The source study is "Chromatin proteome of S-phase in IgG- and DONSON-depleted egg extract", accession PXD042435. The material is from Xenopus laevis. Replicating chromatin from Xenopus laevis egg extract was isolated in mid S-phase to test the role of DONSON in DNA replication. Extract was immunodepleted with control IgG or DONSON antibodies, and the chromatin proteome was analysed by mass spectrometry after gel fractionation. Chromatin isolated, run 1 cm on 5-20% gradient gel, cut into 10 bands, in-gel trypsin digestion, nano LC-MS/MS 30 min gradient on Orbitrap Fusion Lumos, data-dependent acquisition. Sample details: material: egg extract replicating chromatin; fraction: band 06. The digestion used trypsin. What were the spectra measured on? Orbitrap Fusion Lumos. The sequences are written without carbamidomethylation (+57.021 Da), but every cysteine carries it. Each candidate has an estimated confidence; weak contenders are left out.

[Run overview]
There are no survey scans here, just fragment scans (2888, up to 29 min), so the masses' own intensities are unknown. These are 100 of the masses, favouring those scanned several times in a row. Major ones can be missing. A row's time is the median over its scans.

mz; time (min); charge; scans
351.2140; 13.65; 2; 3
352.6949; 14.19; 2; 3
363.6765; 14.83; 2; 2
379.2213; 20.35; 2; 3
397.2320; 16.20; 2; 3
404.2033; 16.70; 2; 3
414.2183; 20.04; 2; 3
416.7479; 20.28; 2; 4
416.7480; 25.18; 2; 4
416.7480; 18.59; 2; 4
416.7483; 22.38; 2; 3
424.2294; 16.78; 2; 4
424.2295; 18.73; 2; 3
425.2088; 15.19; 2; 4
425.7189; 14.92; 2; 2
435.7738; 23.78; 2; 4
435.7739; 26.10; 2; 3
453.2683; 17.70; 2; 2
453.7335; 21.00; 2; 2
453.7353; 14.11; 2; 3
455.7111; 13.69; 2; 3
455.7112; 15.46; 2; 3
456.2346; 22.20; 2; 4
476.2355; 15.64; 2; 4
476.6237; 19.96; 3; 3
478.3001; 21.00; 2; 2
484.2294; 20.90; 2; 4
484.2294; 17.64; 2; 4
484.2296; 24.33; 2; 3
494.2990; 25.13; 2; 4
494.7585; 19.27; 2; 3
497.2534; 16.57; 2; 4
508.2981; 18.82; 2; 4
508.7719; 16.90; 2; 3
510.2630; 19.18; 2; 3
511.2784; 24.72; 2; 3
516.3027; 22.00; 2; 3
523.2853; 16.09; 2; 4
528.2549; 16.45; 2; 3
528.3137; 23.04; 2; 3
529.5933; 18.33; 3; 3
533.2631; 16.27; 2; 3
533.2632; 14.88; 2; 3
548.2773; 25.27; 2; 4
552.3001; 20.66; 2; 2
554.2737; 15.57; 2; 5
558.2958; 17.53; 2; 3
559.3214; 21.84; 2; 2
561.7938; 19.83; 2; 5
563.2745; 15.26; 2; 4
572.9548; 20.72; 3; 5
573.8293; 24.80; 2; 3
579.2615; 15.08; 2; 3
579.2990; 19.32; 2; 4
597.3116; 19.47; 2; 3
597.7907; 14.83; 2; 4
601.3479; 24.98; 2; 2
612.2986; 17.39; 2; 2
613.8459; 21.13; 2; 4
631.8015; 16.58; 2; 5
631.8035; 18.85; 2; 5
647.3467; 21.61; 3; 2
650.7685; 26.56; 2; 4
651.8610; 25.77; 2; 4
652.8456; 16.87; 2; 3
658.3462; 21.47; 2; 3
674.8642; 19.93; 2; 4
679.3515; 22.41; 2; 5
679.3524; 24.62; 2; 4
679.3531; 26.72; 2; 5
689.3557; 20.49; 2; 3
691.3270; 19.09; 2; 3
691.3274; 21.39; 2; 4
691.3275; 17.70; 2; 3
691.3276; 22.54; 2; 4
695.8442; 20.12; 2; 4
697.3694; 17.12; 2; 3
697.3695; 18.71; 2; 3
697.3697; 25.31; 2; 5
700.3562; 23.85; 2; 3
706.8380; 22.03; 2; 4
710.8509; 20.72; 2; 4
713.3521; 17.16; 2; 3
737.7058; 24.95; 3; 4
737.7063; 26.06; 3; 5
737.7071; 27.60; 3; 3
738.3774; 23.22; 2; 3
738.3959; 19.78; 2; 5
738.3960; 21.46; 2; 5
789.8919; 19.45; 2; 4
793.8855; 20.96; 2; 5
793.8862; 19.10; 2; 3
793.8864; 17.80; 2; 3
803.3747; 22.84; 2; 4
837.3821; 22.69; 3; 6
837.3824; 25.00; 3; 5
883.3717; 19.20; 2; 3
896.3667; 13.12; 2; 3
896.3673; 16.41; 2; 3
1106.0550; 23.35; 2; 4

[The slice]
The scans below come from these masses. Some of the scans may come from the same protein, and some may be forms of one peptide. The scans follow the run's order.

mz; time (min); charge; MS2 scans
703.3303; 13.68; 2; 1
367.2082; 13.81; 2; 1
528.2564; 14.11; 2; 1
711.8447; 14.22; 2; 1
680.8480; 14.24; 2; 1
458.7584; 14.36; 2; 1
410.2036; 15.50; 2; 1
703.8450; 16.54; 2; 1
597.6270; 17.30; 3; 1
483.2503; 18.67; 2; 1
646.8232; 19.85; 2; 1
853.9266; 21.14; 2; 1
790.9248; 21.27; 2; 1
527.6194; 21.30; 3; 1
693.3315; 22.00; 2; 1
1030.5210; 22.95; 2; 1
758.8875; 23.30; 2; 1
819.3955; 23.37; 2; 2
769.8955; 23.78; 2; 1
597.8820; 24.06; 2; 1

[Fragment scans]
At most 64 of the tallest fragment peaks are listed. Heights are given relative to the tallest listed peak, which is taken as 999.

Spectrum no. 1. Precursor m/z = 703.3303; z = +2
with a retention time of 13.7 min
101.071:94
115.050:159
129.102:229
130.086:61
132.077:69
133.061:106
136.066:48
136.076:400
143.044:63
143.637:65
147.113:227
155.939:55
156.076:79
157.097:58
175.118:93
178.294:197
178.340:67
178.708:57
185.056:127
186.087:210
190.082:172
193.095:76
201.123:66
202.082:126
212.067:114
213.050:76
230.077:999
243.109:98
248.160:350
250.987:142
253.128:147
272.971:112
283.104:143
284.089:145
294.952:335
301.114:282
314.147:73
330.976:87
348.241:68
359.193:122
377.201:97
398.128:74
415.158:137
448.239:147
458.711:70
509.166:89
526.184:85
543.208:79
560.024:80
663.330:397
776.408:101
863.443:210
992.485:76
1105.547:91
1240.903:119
Candidate: DNANQSLSQAETK, almost certain
Peak assignments:
101.071:94 Q immonium
115.050:159 n/a
129.102:229 y1-H2O
130.086:61 y1-NH3
132.077:69 n/a
133.061:106 n/a
136.066:48 n/a
136.076:400 n/a
143.044:63 n/a
143.637:65 n/a
147.113:227 y1
155.939:55 n/a
156.076:79 n/a
157.097:58 n/a
175.118:93 n/a
178.294:197 n/a
178.340:67 n/a
178.708:57 n/a
185.056:127 n/a
186.087:210 internal NA
190.082:172 n/a
193.095:76 n/a
201.123:66 internal SL
202.082:126 a2
212.067:114 b2-H2O
213.050:76 b2-NH3
230.077:999 b2
243.109:98 internal NQ
248.160:350 y2
250.987:142 n/a
253.128:147 n/a
272.971:112 n/a
283.104:143 b3-H2O
284.089:145 b3-NH3
294.952:335 n/a
301.114:282 b3
314.147:73 internal ANQ
330.976:87 n/a
348.241:68 n/a
359.193:122 y3-H2O
377.201:97 y3
398.128:74 b4-NH3
415.158:137 b4
448.239:147 y4
458.711:70 n/a
509.166:89 n/a
526.184:85 b5-NH3
543.208:79 n/a
560.024:80 n/a
663.330:397 y6
776.408:101 y7
863.443:210 y8
992.485:76 n/a
1105.547:91 y10
1240.903:119 n/a

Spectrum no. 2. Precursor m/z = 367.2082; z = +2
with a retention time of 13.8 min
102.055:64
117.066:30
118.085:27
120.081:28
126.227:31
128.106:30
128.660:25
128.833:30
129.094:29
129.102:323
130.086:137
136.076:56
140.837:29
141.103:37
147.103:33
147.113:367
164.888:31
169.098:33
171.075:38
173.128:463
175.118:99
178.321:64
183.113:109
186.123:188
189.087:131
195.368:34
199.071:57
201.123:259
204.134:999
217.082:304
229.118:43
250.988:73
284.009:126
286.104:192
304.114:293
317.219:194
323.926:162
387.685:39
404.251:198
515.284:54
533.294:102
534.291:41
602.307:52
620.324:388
Candidate: ISESLGK, almost certain
Peak assignments:
102.055:64 E immonium
117.066:30 n/a
118.085:27 n/a
120.081:28 n/a
126.227:31 n/a
128.106:30 n/a
128.660:25 n/a
128.833:30 n/a
129.094:29 n/a
129.102:323 y1-H2O
130.086:137 y1-NH3
136.076:56 n/a
140.837:29 n/a
141.103:37 n/a
147.103:33 n/a
147.113:367 y1
164.888:31 n/a
169.098:33 n/a
171.075:38 n/a
173.128:463 a2
175.118:99 n/a
178.321:64 n/a
183.113:109 b2-H2O
186.123:188 y2-H2O
189.087:131 internal SE-CO
195.368:34 n/a
199.071:57 internal SE-H2O
201.123:259 b2
204.134:999 y2
217.082:304 internal SE
229.118:43 n/a
250.988:73 n/a
284.009:126 n/a
286.104:192 internal SES-H2O
304.114:293 internal SES
317.219:194 y3
323.926:162 n/a
387.685:39 n/a
404.251:198 y4
515.284:54 y5-H2O
533.294:102 y5
534.291:41 n/a
602.307:52 n/a
620.324:388 y6

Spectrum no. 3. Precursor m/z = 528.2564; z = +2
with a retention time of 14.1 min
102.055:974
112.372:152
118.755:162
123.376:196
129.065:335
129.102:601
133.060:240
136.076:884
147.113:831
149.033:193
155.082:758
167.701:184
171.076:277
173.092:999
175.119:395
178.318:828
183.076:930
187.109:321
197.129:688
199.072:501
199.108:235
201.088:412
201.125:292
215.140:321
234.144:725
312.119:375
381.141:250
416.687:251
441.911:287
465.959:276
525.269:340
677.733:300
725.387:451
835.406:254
Candidate: no confident match

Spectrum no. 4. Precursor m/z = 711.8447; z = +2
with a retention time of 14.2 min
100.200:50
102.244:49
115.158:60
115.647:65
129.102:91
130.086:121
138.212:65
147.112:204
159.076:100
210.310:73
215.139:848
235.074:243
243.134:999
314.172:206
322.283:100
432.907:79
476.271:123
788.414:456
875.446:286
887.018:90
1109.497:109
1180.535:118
Candidate: LEASM(ox)SPSQETVK, almost certain
Peak assignments:
100.200:50 n/a
102.244:49 n/a
115.158:60 n/a
115.647:65 n/a
129.102:91 y1-H2O
130.086:121 y1-NH3
138.212:65 n/a
147.112:204 y1
159.076:100 internal AS
210.310:73 n/a
215.139:848 a2
235.074:243 internal SM(ox)
243.134:999 b2
314.172:206 b3
322.283:100 n/a
432.907:79 n/a
476.271:123 y4
788.414:456 y7
875.446:286 y8
887.018:90 n/a
1109.497:109 n/a
1180.535:118 n/a

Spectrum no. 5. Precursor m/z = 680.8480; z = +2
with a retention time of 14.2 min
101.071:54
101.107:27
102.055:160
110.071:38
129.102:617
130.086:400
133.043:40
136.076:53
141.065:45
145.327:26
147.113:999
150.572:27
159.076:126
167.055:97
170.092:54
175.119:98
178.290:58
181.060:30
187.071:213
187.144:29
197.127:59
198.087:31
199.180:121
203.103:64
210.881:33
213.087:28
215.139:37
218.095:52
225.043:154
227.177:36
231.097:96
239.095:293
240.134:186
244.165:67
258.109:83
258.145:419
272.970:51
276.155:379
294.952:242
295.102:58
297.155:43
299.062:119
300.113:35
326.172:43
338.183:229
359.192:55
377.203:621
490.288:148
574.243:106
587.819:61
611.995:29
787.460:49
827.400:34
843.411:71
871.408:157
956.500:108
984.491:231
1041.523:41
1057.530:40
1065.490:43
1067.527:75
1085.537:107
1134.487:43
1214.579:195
Candidate: GEACRPTVITEK, almost certain
Peak assignments:
101.071:54 n/a
101.107:27 K immonium
102.055:160 E immonium
110.071:38 n/a
129.102:617 y1-H2O
130.086:400 y1-NH3
133.043:40 C(cam) immonium
136.076:53 n/a
141.065:45 n/a
145.327:26 n/a
147.113:999 y1
150.572:27 n/a
159.076:126 a2
167.055:97 n/a
170.092:54 n/a
175.119:98 n/a
178.290:58 n/a
181.060:30 n/a
187.071:213 b2
187.144:29 internal IT-CO
197.127:59 internal IT-H2O
198.087:31 n/a
199.180:121 n/a
203.103:64 internal TE-CO
210.881:33 n/a
213.087:28 internal TE-H2O
215.139:37 internal IT
218.095:52 n/a
225.043:154 n/a
227.177:36 n/a
231.097:96 internal TE
239.095:293 n/a
240.134:186 n/a
244.165:67 n/a
258.109:83 b3
258.145:419 y2-H2O
272.970:51 n/a
276.155:379 y2
294.952:242 n/a
295.102:58 n/a
297.155:43 n/a
299.062:119 n/a
300.113:35 n/a
326.172:43 n/a
338.183:229 n/a
359.192:55 y3-H2O
377.203:621 y3
490.288:148 y4
574.243:106 b5
587.819:61 y10++
611.995:29 n/a
787.460:49 y7
827.400:34 n/a
843.411:71 a8
871.408:157 b8
956.500:108 a9
984.491:231 b9
1041.523:41 n/a
1057.530:40 n/a
1065.490:43 n/a
1067.527:75 b10-H2O
1085.537:107 b10
1134.487:43 n/a
1214.579:195 b11

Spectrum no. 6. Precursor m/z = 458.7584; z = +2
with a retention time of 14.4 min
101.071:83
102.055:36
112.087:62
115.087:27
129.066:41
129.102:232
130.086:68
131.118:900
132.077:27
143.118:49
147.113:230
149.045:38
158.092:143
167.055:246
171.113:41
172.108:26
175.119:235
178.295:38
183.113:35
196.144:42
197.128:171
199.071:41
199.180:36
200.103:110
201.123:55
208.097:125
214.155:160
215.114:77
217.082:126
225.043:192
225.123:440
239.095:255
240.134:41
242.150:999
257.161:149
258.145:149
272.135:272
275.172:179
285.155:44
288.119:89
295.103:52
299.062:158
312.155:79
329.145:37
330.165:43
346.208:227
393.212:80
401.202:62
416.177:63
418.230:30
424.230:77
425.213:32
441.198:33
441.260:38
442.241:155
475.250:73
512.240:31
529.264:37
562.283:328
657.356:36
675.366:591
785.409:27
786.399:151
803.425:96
Candidate: IQISEAQK, almost certain
Peak assignments:
101.071:83 Q immonium
102.055:36 E immonium
112.087:62 n/a
115.087:27 n/a
129.066:41 n/a
129.102:232 y1-H2O
130.086:68 y1-NH3
131.118:900 n/a
132.077:27 n/a
143.118:49 n/a
147.113:230 y1
149.045:38 n/a
158.092:143 n/a
167.055:246 n/a
171.113:41 n/a
172.108:26 internal AQ-CO
175.119:235 n/a
178.295:38 n/a
183.113:35 internal IS-H2O
196.144:42 n/a
197.128:171 n/a
199.071:41 internal SE-H2O
199.180:36 n/a
200.103:110 internal AQ
201.123:55 internal IS
208.097:125 n/a
214.155:160 a2
215.114:77 n/a
217.082:126 internal SE
225.043:192 n/a
225.123:440 b2-NH3
239.095:255 n/a
240.134:41 n/a
242.150:999 b2
257.161:149 y2-H2O
258.145:149 y2-NH3
272.135:272 n/a
275.172:179 y2
285.155:44 n/a
288.119:89 internal SEA
295.103:52 n/a
299.062:158 n/a
312.155:79 internal ISE-H2O
329.145:37 internal EAQ
330.165:43 internal ISE
346.208:227 y3
393.212:80 y7-H2O++
401.202:62 internal ISEA
416.177:63 internal SEAQ
418.230:30 n/a
424.230:77 n/a
425.213:32 n/a
441.198:33 n/a
441.260:38 n/a
442.241:155 n/a
475.250:73 y4
512.240:31 n/a
529.264:37 n/a
562.283:328 y5
657.356:36 y6-H2O
675.366:591 y6
785.409:27 y7-H2O
786.399:151 y7-NH3
803.425:96 y7

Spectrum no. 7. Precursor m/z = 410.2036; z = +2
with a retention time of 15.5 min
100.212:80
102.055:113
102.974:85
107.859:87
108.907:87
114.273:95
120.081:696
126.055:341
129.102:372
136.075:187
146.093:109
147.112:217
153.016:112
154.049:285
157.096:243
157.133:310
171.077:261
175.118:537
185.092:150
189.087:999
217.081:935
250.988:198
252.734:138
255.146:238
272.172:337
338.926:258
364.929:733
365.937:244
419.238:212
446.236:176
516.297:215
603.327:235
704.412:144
Candidate: SESPFPR, almost certain
Peak assignments:
100.212:80 n/a
102.055:113 E immonium
102.974:85 n/a
107.859:87 n/a
108.907:87 n/a
114.273:95 n/a
120.081:696 F immonium
126.055:341 n/a
129.102:372 n/a
136.075:187 n/a
146.093:109 n/a
147.112:217 n/a
153.016:112 n/a
154.049:285 n/a
157.096:243 internal SP-CO
157.133:310 n/a
171.077:261 n/a
175.118:537 y1
185.092:150 internal SP
189.087:999 a2
217.081:935 b2
250.988:198 n/a
252.734:138 n/a
255.146:238 y2-NH3
272.172:337 y2
338.926:258 n/a
364.929:733 n/a
365.937:244 n/a
419.238:212 y3
446.236:176 n/a
516.297:215 y4
603.327:235 y5
704.412:144 n/a

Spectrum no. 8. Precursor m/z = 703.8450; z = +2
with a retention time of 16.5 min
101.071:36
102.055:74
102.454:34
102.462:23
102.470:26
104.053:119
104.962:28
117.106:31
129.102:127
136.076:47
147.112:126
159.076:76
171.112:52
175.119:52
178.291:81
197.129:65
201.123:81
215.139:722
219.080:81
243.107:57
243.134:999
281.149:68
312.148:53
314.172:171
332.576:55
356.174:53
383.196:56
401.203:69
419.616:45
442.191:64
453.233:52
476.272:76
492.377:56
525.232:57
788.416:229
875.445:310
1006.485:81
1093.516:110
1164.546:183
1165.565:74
Compared with scan 4, the neutral mass is about 16.00 Da lighter. Recurring here: scan 4's b2, b3, y1, y4, y7 and y8.
Candidate: LEASMSPSQETVK, almost certain
Peak assignments:
101.071:36 Q immonium
102.055:74 E immonium
102.454:34 n/a
102.462:23 n/a
102.470:26 n/a
104.053:119 M immonium
104.962:28 n/a
117.106:31 n/a
129.102:127 y1-H2O
136.076:47 n/a
147.112:126 y1
159.076:76 internal AS
171.112:52 n/a
175.119:52 n/a
178.291:81 n/a
197.129:65 n/a
201.123:81 internal TV
215.139:722 a2
219.080:81 internal SM
243.107:57 n/a
243.134:999 b2
281.149:68 n/a
312.148:53 n/a
314.172:171 b3
332.576:55 n/a
356.174:53 n/a
383.196:56 b4-H2O
401.203:69 b4
419.616:45 n/a
442.191:64 internal PSQE
453.233:52 n/a
476.272:76 y4
492.377:56 n/a
525.232:57 n/a
788.416:229 y7
875.445:310 y8
1006.485:81 y9
1093.516:110 y10
1164.546:183 y11
1165.565:74 n/a

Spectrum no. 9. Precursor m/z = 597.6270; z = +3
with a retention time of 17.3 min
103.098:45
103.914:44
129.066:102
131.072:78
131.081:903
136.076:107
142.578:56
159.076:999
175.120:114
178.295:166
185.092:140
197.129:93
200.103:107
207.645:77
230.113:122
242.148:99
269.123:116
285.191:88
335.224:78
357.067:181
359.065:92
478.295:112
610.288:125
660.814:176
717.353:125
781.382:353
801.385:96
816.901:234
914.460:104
Candidate: SAAGAITPQEEEEFRR, highly likely
Peak assignments:
103.098:45 n/a
103.914:44 n/a
129.066:102 internal AG
131.072:78 n/a
131.081:903 a2
136.076:107 n/a
142.578:56 n/a
159.076:999 b2
175.120:114 y1
178.295:166 n/a
185.092:140 n/a
197.129:93 n/a
200.103:107 internal AAG
207.645:77 n/a
230.113:122 b3
242.148:99 internal GAI
269.123:116 b4-H2O
285.191:88 n/a
335.224:78 n/a
357.067:181 n/a
359.065:92 n/a
478.295:112 n/a
610.288:125 y9++
660.814:176 y10++
717.353:125 y11++
781.382:353 y13++
801.385:96 n/a
816.901:234 y14++
914.460:104 n/a

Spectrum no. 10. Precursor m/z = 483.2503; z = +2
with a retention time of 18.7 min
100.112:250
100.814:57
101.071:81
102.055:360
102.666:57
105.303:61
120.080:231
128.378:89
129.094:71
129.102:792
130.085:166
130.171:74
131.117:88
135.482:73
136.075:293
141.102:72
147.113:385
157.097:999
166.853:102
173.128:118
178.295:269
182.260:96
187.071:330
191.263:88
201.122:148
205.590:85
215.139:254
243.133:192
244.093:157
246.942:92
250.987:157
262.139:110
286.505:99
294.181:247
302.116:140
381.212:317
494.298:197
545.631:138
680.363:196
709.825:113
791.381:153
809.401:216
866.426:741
Candidate: VGEGELSFK, almost certain
Peak assignments:
100.112:250 n/a
100.814:57 n/a
101.071:81 n/a
102.055:360 E immonium
102.666:57 n/a
105.303:61 n/a
120.080:231 F immonium
128.378:89 n/a
129.094:71 n/a
129.102:792 a2
130.085:166 y1-NH3
130.171:74 n/a
131.117:88 n/a
135.482:73 n/a
136.075:293 n/a
141.102:72 n/a
147.113:385 y1
157.097:999 b2
166.853:102 n/a
173.128:118 internal LS-CO
178.295:269 n/a
182.260:96 n/a
187.071:330 internal GE
191.263:88 n/a
201.122:148 internal LS
205.590:85 n/a
215.139:254 internal EL-CO
243.133:192 internal EL
244.093:157 internal GEG
246.942:92 n/a
250.987:157 n/a
262.139:110 n/a
286.505:99 n/a
294.181:247 y2
302.116:140 n/a
381.212:317 y3
494.298:197 y4
545.631:138 n/a
680.363:196 y6
709.825:113 n/a
791.381:153 n/a
809.401:216 y7
866.426:741 y8

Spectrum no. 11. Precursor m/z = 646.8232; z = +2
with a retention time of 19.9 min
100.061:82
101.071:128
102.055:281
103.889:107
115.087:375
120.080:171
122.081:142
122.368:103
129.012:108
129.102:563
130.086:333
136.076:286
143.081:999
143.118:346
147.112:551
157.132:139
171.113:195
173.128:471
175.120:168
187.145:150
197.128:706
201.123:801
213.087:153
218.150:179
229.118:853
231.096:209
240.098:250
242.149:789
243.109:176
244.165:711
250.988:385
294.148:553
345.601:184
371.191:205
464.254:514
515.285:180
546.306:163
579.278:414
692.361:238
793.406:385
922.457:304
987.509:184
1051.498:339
Candidate: AAVEETIDGLM(ox)K, almost certain
Peak assignments:
100.061:82 n/a
101.071:128 n/a
102.055:281 E immonium
103.889:107 n/a
115.087:375 a2
120.080:171 n/a
122.081:142 n/a
122.368:103 n/a
129.012:108 n/a
129.102:563 y1-H2O
130.086:333 y1-NH3
136.076:286 n/a
143.081:999 b2
143.118:346 internal AV-CO
147.112:551 y1
157.132:139 n/a
171.113:195 internal AV
173.128:471 n/a
175.120:168 n/a
187.145:150 n/a
197.128:706 n/a
201.123:801 internal VE-CO
213.087:153 internal ET-H2O
218.150:179 n/a
229.118:853 internal VE
231.096:209 internal ET
240.098:250 n/a
242.149:789 b3
243.109:176 n/a
244.165:711 n/a
250.988:385 n/a
294.148:553 y2
345.601:184 n/a
371.191:205 b4
464.254:514 y4
515.285:180 y5-CH4SO
546.306:163 n/a
579.278:414 y5
692.361:238 y6
793.406:385 y7
922.457:304 y8
987.509:184 n/a
1051.498:339 y9

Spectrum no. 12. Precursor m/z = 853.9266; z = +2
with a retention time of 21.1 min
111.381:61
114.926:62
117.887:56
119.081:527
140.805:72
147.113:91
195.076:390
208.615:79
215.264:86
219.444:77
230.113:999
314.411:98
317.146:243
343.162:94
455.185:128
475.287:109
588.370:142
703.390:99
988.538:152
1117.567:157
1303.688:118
Candidate: TQSSSVEGEVDLNTLK, almost certain
Peak assignments:
111.381:61 n/a
114.926:62 n/a
117.887:56 n/a
119.081:527 n/a
140.805:72 n/a
147.113:91 y1
195.076:390 n/a
208.615:79 n/a
215.264:86 n/a
219.444:77 n/a
230.113:999 b2
314.411:98 n/a
317.146:243 b3
343.162:94 internal DLN
455.185:128 n/a
475.287:109 y4
588.370:142 y5
703.390:99 y6
988.538:152 y9
1117.567:157 y10
1303.688:118 y12

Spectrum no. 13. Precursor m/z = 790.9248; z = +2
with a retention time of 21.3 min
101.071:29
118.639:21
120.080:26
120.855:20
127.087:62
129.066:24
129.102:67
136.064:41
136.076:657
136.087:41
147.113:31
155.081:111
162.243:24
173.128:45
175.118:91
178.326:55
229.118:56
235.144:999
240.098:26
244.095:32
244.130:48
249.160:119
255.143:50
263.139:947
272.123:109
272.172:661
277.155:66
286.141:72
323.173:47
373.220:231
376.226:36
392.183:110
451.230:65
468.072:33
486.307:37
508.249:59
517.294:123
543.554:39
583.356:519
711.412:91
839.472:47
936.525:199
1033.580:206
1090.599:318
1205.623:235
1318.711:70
Candidate: VYLDGPPQQPLTPR, almost certain
Peak assignments:
101.071:29 Q immonium
118.639:21 n/a
120.080:26 n/a
120.855:20 n/a
127.087:62 internal GP-CO
129.066:24 n/a
129.102:67 n/a
136.064:41 n/a
136.076:657 Y immonium
136.087:41 n/a
147.113:31 n/a
155.081:111 internal GP
162.243:24 n/a
173.128:45 n/a
175.118:91 y1
178.326:55 n/a
229.118:56 internal LD
235.144:999 a2
240.098:26 n/a
244.095:32 n/a
244.130:48 n/a
249.160:119 internal YL-CO
255.143:50 y2-NH3
263.139:947 b2
272.123:109 n/a
272.172:661 y2
277.155:66 internal YL
286.141:72 internal LDG
323.173:47 internal PPQ
373.220:231 y3
376.226:36 b3
392.183:110 internal YLD
451.230:65 internal PPQQ
468.072:33 n/a
486.307:37 y4
508.249:59 n/a
517.294:123 y9++
543.554:39 n/a
583.356:519 y5
711.412:91 y6
839.472:47 y7
936.525:199 y8
1033.580:206 y9
1090.599:318 y10
1205.623:235 y11
1318.711:70 y12

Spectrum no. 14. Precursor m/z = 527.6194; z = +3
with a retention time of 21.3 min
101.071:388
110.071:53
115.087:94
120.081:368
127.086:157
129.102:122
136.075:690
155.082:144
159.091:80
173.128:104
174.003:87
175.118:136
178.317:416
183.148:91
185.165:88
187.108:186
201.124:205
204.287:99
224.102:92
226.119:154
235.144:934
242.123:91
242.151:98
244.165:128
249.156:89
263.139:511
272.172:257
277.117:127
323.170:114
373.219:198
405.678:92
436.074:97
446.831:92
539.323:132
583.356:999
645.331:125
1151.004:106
Same neutral mass as scan 13, at another charge and at about the same time. Shared peaks include that scan's b2, y1, y2, y3 and y5.
Candidate: VYLDGPPQQPLTPR, highly likely
Peak assignments:
101.071:388 Q immonium
110.071:53 n/a
115.087:94 n/a
120.081:368 n/a
127.086:157 internal GP-CO
129.102:122 n/a
136.075:690 Y immonium
155.082:144 internal GP
159.091:80 n/a
173.128:104 n/a
174.003:87 n/a
175.118:136 y1
178.317:416 n/a
183.148:91 n/a
185.165:88 n/a
187.108:186 n/a
201.124:205 n/a
204.287:99 n/a
224.102:92 n/a
226.119:154 internal PQ
235.144:934 a2
242.123:91 n/a
242.151:98 n/a
244.165:128 n/a
249.156:89 n/a
263.139:511 b2
272.172:257 y2
277.117:127 n/a
323.170:114 internal PPQ
373.219:198 y3
405.678:92 n/a
436.074:97 n/a
446.831:92 n/a
539.323:132 n/a
583.356:999 y5
645.331:125 n/a
1151.004:106 n/a

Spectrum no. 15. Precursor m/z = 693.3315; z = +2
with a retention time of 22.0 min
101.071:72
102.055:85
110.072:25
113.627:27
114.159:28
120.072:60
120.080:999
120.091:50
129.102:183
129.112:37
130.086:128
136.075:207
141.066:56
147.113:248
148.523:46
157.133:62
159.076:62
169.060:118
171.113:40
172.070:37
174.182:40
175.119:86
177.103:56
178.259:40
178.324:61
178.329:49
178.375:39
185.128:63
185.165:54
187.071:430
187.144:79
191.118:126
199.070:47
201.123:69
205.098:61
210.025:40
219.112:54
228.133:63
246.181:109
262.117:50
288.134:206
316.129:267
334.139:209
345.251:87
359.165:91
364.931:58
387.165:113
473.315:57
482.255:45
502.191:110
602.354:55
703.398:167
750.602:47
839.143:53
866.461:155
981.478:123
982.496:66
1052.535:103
Candidate: EGFADYTEQVVK, almost certain
Peak assignments:
101.071:72 Q immonium
102.055:85 a1
110.072:25 n/a
113.627:27 n/a
114.159:28 n/a
120.072:60 n/a
120.080:999 F immonium
120.091:50 n/a
129.102:183 y1-H2O
129.112:37 n/a
130.086:128 y1-NH3
136.075:207 Y immonium
141.066:56 n/a
147.113:248 y1
148.523:46 n/a
157.133:62 n/a
159.076:62 a2
169.060:118 b2-H2O
171.113:40 n/a
172.070:37 n/a
174.182:40 n/a
175.119:86 n/a
177.103:56 internal GF-CO
178.259:40 n/a
178.324:61 n/a
178.329:49 n/a
178.375:39 n/a
185.128:63 n/a
185.165:54 n/a
187.071:430 b2
187.144:79 n/a
191.118:126 internal FA-CO
199.070:47 n/a
201.123:69 n/a
205.098:61 internal GF
210.025:40 n/a
219.112:54 internal FA
228.133:63 internal QV
246.181:109 y2
262.117:50 n/a
288.134:206 n/a
316.129:267 b3-H2O
334.139:209 b3
345.251:87 y3
359.165:91 n/a
364.931:58 n/a
387.165:113 b4-H2O
473.315:57 n/a
482.255:45 n/a
502.191:110 b5-H2O
602.354:55 y5
703.398:167 y6
750.602:47 n/a
839.143:53 n/a
866.461:155 y7
981.478:123 y8
982.496:66 n/a
1052.535:103 y9

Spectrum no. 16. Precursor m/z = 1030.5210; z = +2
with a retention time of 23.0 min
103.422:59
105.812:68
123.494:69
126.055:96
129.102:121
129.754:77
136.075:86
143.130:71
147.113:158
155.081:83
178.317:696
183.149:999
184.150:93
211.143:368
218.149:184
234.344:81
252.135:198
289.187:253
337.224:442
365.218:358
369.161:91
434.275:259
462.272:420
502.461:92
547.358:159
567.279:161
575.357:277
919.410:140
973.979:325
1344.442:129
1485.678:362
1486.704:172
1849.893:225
Candidate: LPPGPIPGYSVTQADYDAAK, highly likely
Peak assignments:
103.422:59 n/a
105.812:68 n/a
123.494:69 n/a
126.055:96 n/a
129.102:121 y1-H2O
129.754:77 n/a
136.075:86 Y immonium
143.130:71 n/a
147.113:158 y1
155.081:83 internal PG
178.317:696 n/a
183.149:999 a2
184.150:93 a2 M+1
211.143:368 b2
218.149:184 y2
234.344:81 n/a
252.135:198 internal PPG
289.187:253 y3
337.224:442 a4
365.218:358 b4
369.161:91 n/a
434.275:259 a5
462.272:420 b5
502.461:92 n/a
547.358:159 a6
567.279:161 y5
575.357:277 b6
919.410:140 n/a
973.979:325 y19++
1344.442:129 n/a
1485.678:362 y14
1486.704:172 n/a
1849.893:225 y18

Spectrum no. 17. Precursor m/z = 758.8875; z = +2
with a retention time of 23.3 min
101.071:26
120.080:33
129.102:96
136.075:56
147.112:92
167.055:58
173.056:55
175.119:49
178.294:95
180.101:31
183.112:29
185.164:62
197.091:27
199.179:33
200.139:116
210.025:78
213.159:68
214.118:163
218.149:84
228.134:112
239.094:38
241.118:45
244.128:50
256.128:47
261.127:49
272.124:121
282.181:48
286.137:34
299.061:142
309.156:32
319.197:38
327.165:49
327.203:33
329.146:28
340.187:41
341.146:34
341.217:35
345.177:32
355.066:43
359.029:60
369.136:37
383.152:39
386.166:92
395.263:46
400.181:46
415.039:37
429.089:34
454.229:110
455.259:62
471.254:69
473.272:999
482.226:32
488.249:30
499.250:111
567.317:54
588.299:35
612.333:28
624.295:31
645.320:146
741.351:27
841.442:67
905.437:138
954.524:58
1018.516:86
Candidate: GDVNLLM(ox)LGDPGTAK, almost certain
Peak assignments:
101.071:26 n/a
120.080:33 n/a
129.102:96 y1-H2O
136.075:56 n/a
147.112:92 y1
167.055:58 n/a
173.056:55 b2
175.119:49 n/a
178.294:95 n/a
180.101:31 n/a
183.112:29 n/a
185.164:62 n/a
197.091:27 n/a
199.179:33 n/a
200.139:116 y2-H2O
210.025:78 n/a
213.159:68 n/a
214.118:163 internal VN
218.149:84 y2
228.134:112 internal NL
239.094:38 n/a
241.118:45 n/a
244.128:50 a3
256.128:47 internal PGT
261.127:49 internal LM(ox)
272.124:121 b3
282.181:48 n/a
286.137:34 internal LGD
299.061:142 n/a
309.156:32 n/a
319.197:38 y3
327.165:49 internal PGTA
327.203:33 internal VNL
329.146:28 internal DVN
340.187:41 n/a
341.146:34 n/a
341.217:35 internal NLL
345.177:32 n/a
355.066:43 n/a
359.029:60 n/a
369.136:37 b4-NH3
383.152:39 n/a
386.166:92 b4
395.263:46 n/a
400.181:46 n/a
415.039:37 n/a
429.089:34 n/a
454.229:110 n/a
455.259:62 y5-H2O
471.254:69 a5
473.272:999 y5
482.226:32 b5-NH3
488.249:30 internal NLLM(ox)
499.250:111 b5
567.317:54 n/a
588.299:35 y6
612.333:28 b6
624.295:31 n/a
645.320:146 y7
741.351:27 b7-H2O
841.442:67 y9-CH4SO
905.437:138 y9
954.524:58 y10-CH4SO
1018.516:86 y10

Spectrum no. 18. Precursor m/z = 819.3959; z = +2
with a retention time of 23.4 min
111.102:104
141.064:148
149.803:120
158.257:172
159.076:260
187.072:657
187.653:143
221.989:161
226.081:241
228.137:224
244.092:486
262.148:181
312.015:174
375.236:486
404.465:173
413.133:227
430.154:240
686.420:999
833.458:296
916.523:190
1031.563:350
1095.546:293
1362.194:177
Candidate: GEENIDFM(ox)PTILSR, almost certain
Peak assignments:
111.102:104 n/a
141.064:148 n/a
149.803:120 n/a
158.257:172 n/a
159.076:260 a2
187.072:657 b2
187.653:143 n/a
221.989:161 n/a
226.081:241 internal EN-H2O
228.137:224 n/a
244.092:486 internal EN
262.148:181 y2
312.015:174 n/a
375.236:486 y3
404.465:173 n/a
413.133:227 b4-NH3
430.154:240 b4
686.420:999 y6
833.458:296 y7
916.523:190 y8-CH4SO
1031.563:350 n/a
1095.546:293 y9
1362.194:177 n/a

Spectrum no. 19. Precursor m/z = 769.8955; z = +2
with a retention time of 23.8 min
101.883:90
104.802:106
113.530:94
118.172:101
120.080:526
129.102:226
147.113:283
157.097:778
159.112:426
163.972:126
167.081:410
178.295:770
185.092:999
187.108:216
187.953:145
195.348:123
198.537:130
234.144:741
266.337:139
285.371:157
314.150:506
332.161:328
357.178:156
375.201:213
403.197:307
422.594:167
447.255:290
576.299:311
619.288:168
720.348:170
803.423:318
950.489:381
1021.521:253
Candidate: VSPSFAFNLENVSK, almost certain
Peak assignments:
101.883:90 n/a
104.802:106 n/a
113.530:94 n/a
118.172:101 n/a
120.080:526 F immonium
129.102:226 y1-H2O
147.113:283 y1
157.097:778 n/a
159.112:426 a2
163.972:126 n/a
167.081:410 n/a
178.295:770 n/a
185.092:999 n/a
187.108:216 b2
187.953:145 n/a
195.348:123 n/a
198.537:130 n/a
234.144:741 y2
266.337:139 n/a
285.371:157 n/a
314.150:506 internal PSF-H2O
332.161:328 internal PSF
357.178:156 internal NLE
375.201:213 internal FNL
403.197:307 internal PSFA
422.594:167 n/a
447.255:290 y4
576.299:311 y5
619.288:168 n/a
720.348:170 n/a
803.423:318 y7
950.489:381 y8
1021.521:253 y9

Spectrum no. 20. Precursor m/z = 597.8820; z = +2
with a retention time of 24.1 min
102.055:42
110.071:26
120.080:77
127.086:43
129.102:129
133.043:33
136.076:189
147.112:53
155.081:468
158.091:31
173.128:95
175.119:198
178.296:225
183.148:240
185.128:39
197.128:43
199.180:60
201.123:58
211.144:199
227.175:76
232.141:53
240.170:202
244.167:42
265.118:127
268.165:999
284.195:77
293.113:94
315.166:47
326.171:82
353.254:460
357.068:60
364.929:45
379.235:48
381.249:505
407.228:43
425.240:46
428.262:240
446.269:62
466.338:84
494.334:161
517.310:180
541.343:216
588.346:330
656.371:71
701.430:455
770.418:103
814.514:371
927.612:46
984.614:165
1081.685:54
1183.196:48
Candidate: IPGIIIAATAVR, almost certain
Peak assignments:
102.055:42 n/a
110.071:26 n/a
120.080:77 n/a
127.086:43 internal PG-CO
129.102:129 n/a
133.043:33 n/a
136.076:189 n/a
147.112:53 n/a
155.081:468 internal PG
158.091:31 y1-NH3
173.128:95 n/a
175.119:198 y1
178.296:225 n/a
183.148:240 a2
185.128:39 internal IA
197.128:43 n/a
199.180:60 internal II-CO
201.123:58 n/a
211.144:199 b2
227.175:76 internal II
232.141:53 n/a
240.170:202 a3
244.167:42 n/a
265.118:127 n/a
268.165:999 b3
284.195:77 internal GII
293.113:94 n/a
315.166:47 internal AATA
326.171:82 n/a
353.254:460 a4
357.068:60 n/a
364.929:45 n/a
379.235:48 n/a
381.249:505 b4
407.228:43 n/a
425.240:46 n/a
428.262:240 y4-H2O
446.269:62 y4
466.338:84 a5
494.334:161 b5
517.310:180 y5
541.343:216 y11++
588.346:330 y6
656.371:71 n/a
701.430:455 y7
770.418:103 n/a
814.514:371 y8
927.612:46 n/a
984.614:165 y10
1081.685:54 n/a
1183.196:48 n/a

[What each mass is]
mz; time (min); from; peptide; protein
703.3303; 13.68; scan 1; DNANQSLSQAETK; adnp2.L
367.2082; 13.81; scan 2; ISESLGK; mcm5-a (or a close relative)
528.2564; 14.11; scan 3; unlabelled; -
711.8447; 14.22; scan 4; LEASM(ox)SPSQETVK; Uncharacterized protein (A0A974DHE4)
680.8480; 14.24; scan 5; GEACRPTVITEK; Uncharacterized protein (A0A974DHE4)
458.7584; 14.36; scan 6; IQISEAQK; Uncharacterized protein (A0A974DHE4)
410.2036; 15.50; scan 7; SESPFPR; Uncharacterized protein (A0A974DHE4)
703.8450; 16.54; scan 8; LEASMSPSQETVK; Uncharacterized protein (A0A974DHE4)
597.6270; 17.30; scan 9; SAAGAITPQEEEEFRR; mcm5-a
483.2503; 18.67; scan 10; VGEGELSFK; rangap1.L
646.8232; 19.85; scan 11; AAVEETIDGLM(ox)K; rangap1.L
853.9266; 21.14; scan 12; TQSSSVEGEVDLNTLK; mcm5-a (or a close relative)
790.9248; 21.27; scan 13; VYLDGPPQQPLTPR; Uncharacterized protein (A0A974DHE4)
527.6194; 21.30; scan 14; VYLDGPPQQPLTPR; Uncharacterized protein (A0A974DHE4)
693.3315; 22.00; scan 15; EGFADYTEQVVK; kap beta 3
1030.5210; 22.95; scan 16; LPPGPIPGYSVTQADYDAAK; Uncharacterized protein (A0A974DHE4)
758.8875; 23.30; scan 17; GDVNLLM(ox)LGDPGTAK; mcm5-a (or a close relative)
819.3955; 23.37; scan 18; GEENIDFM(ox)PTILSR; mcm5-a (or a close relative)
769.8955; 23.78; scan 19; VSPSFAFNLENVSK; Uncharacterized protein (A0A974DHE4)
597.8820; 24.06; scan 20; IPGIIIAATAVR; mcm5-a (or a close relative)

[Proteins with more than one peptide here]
- Scans 2, 9, 12, 17, 18 and 20: 6 peptides of DNA replication licensing factor mcm5-A (mcm5-a, P55862). These scans cover residues 152-163, 310-325, 374-388, 501-514, 546-561 and 620-626 of its 735 residues. 5 of the peptides could also come from a close relative.
- Scans 4, 5, 6, 7, 8, 13, 14, 16 and 19: 7 peptides of Uncharacterized protein (XELAEV_18014519mg, A0A974DHE4). These scans cover residues 14-25, 76-89, 276-289, 339-359, 396-415 and 517-523 of its 906 residues.
- Scans 10 and 11: 2 peptides of Ran GTPase-activating protein 1 (rangap1.L, Q7ZY43). These scans cover residues 18-26 and 485-496 of its 584 residues.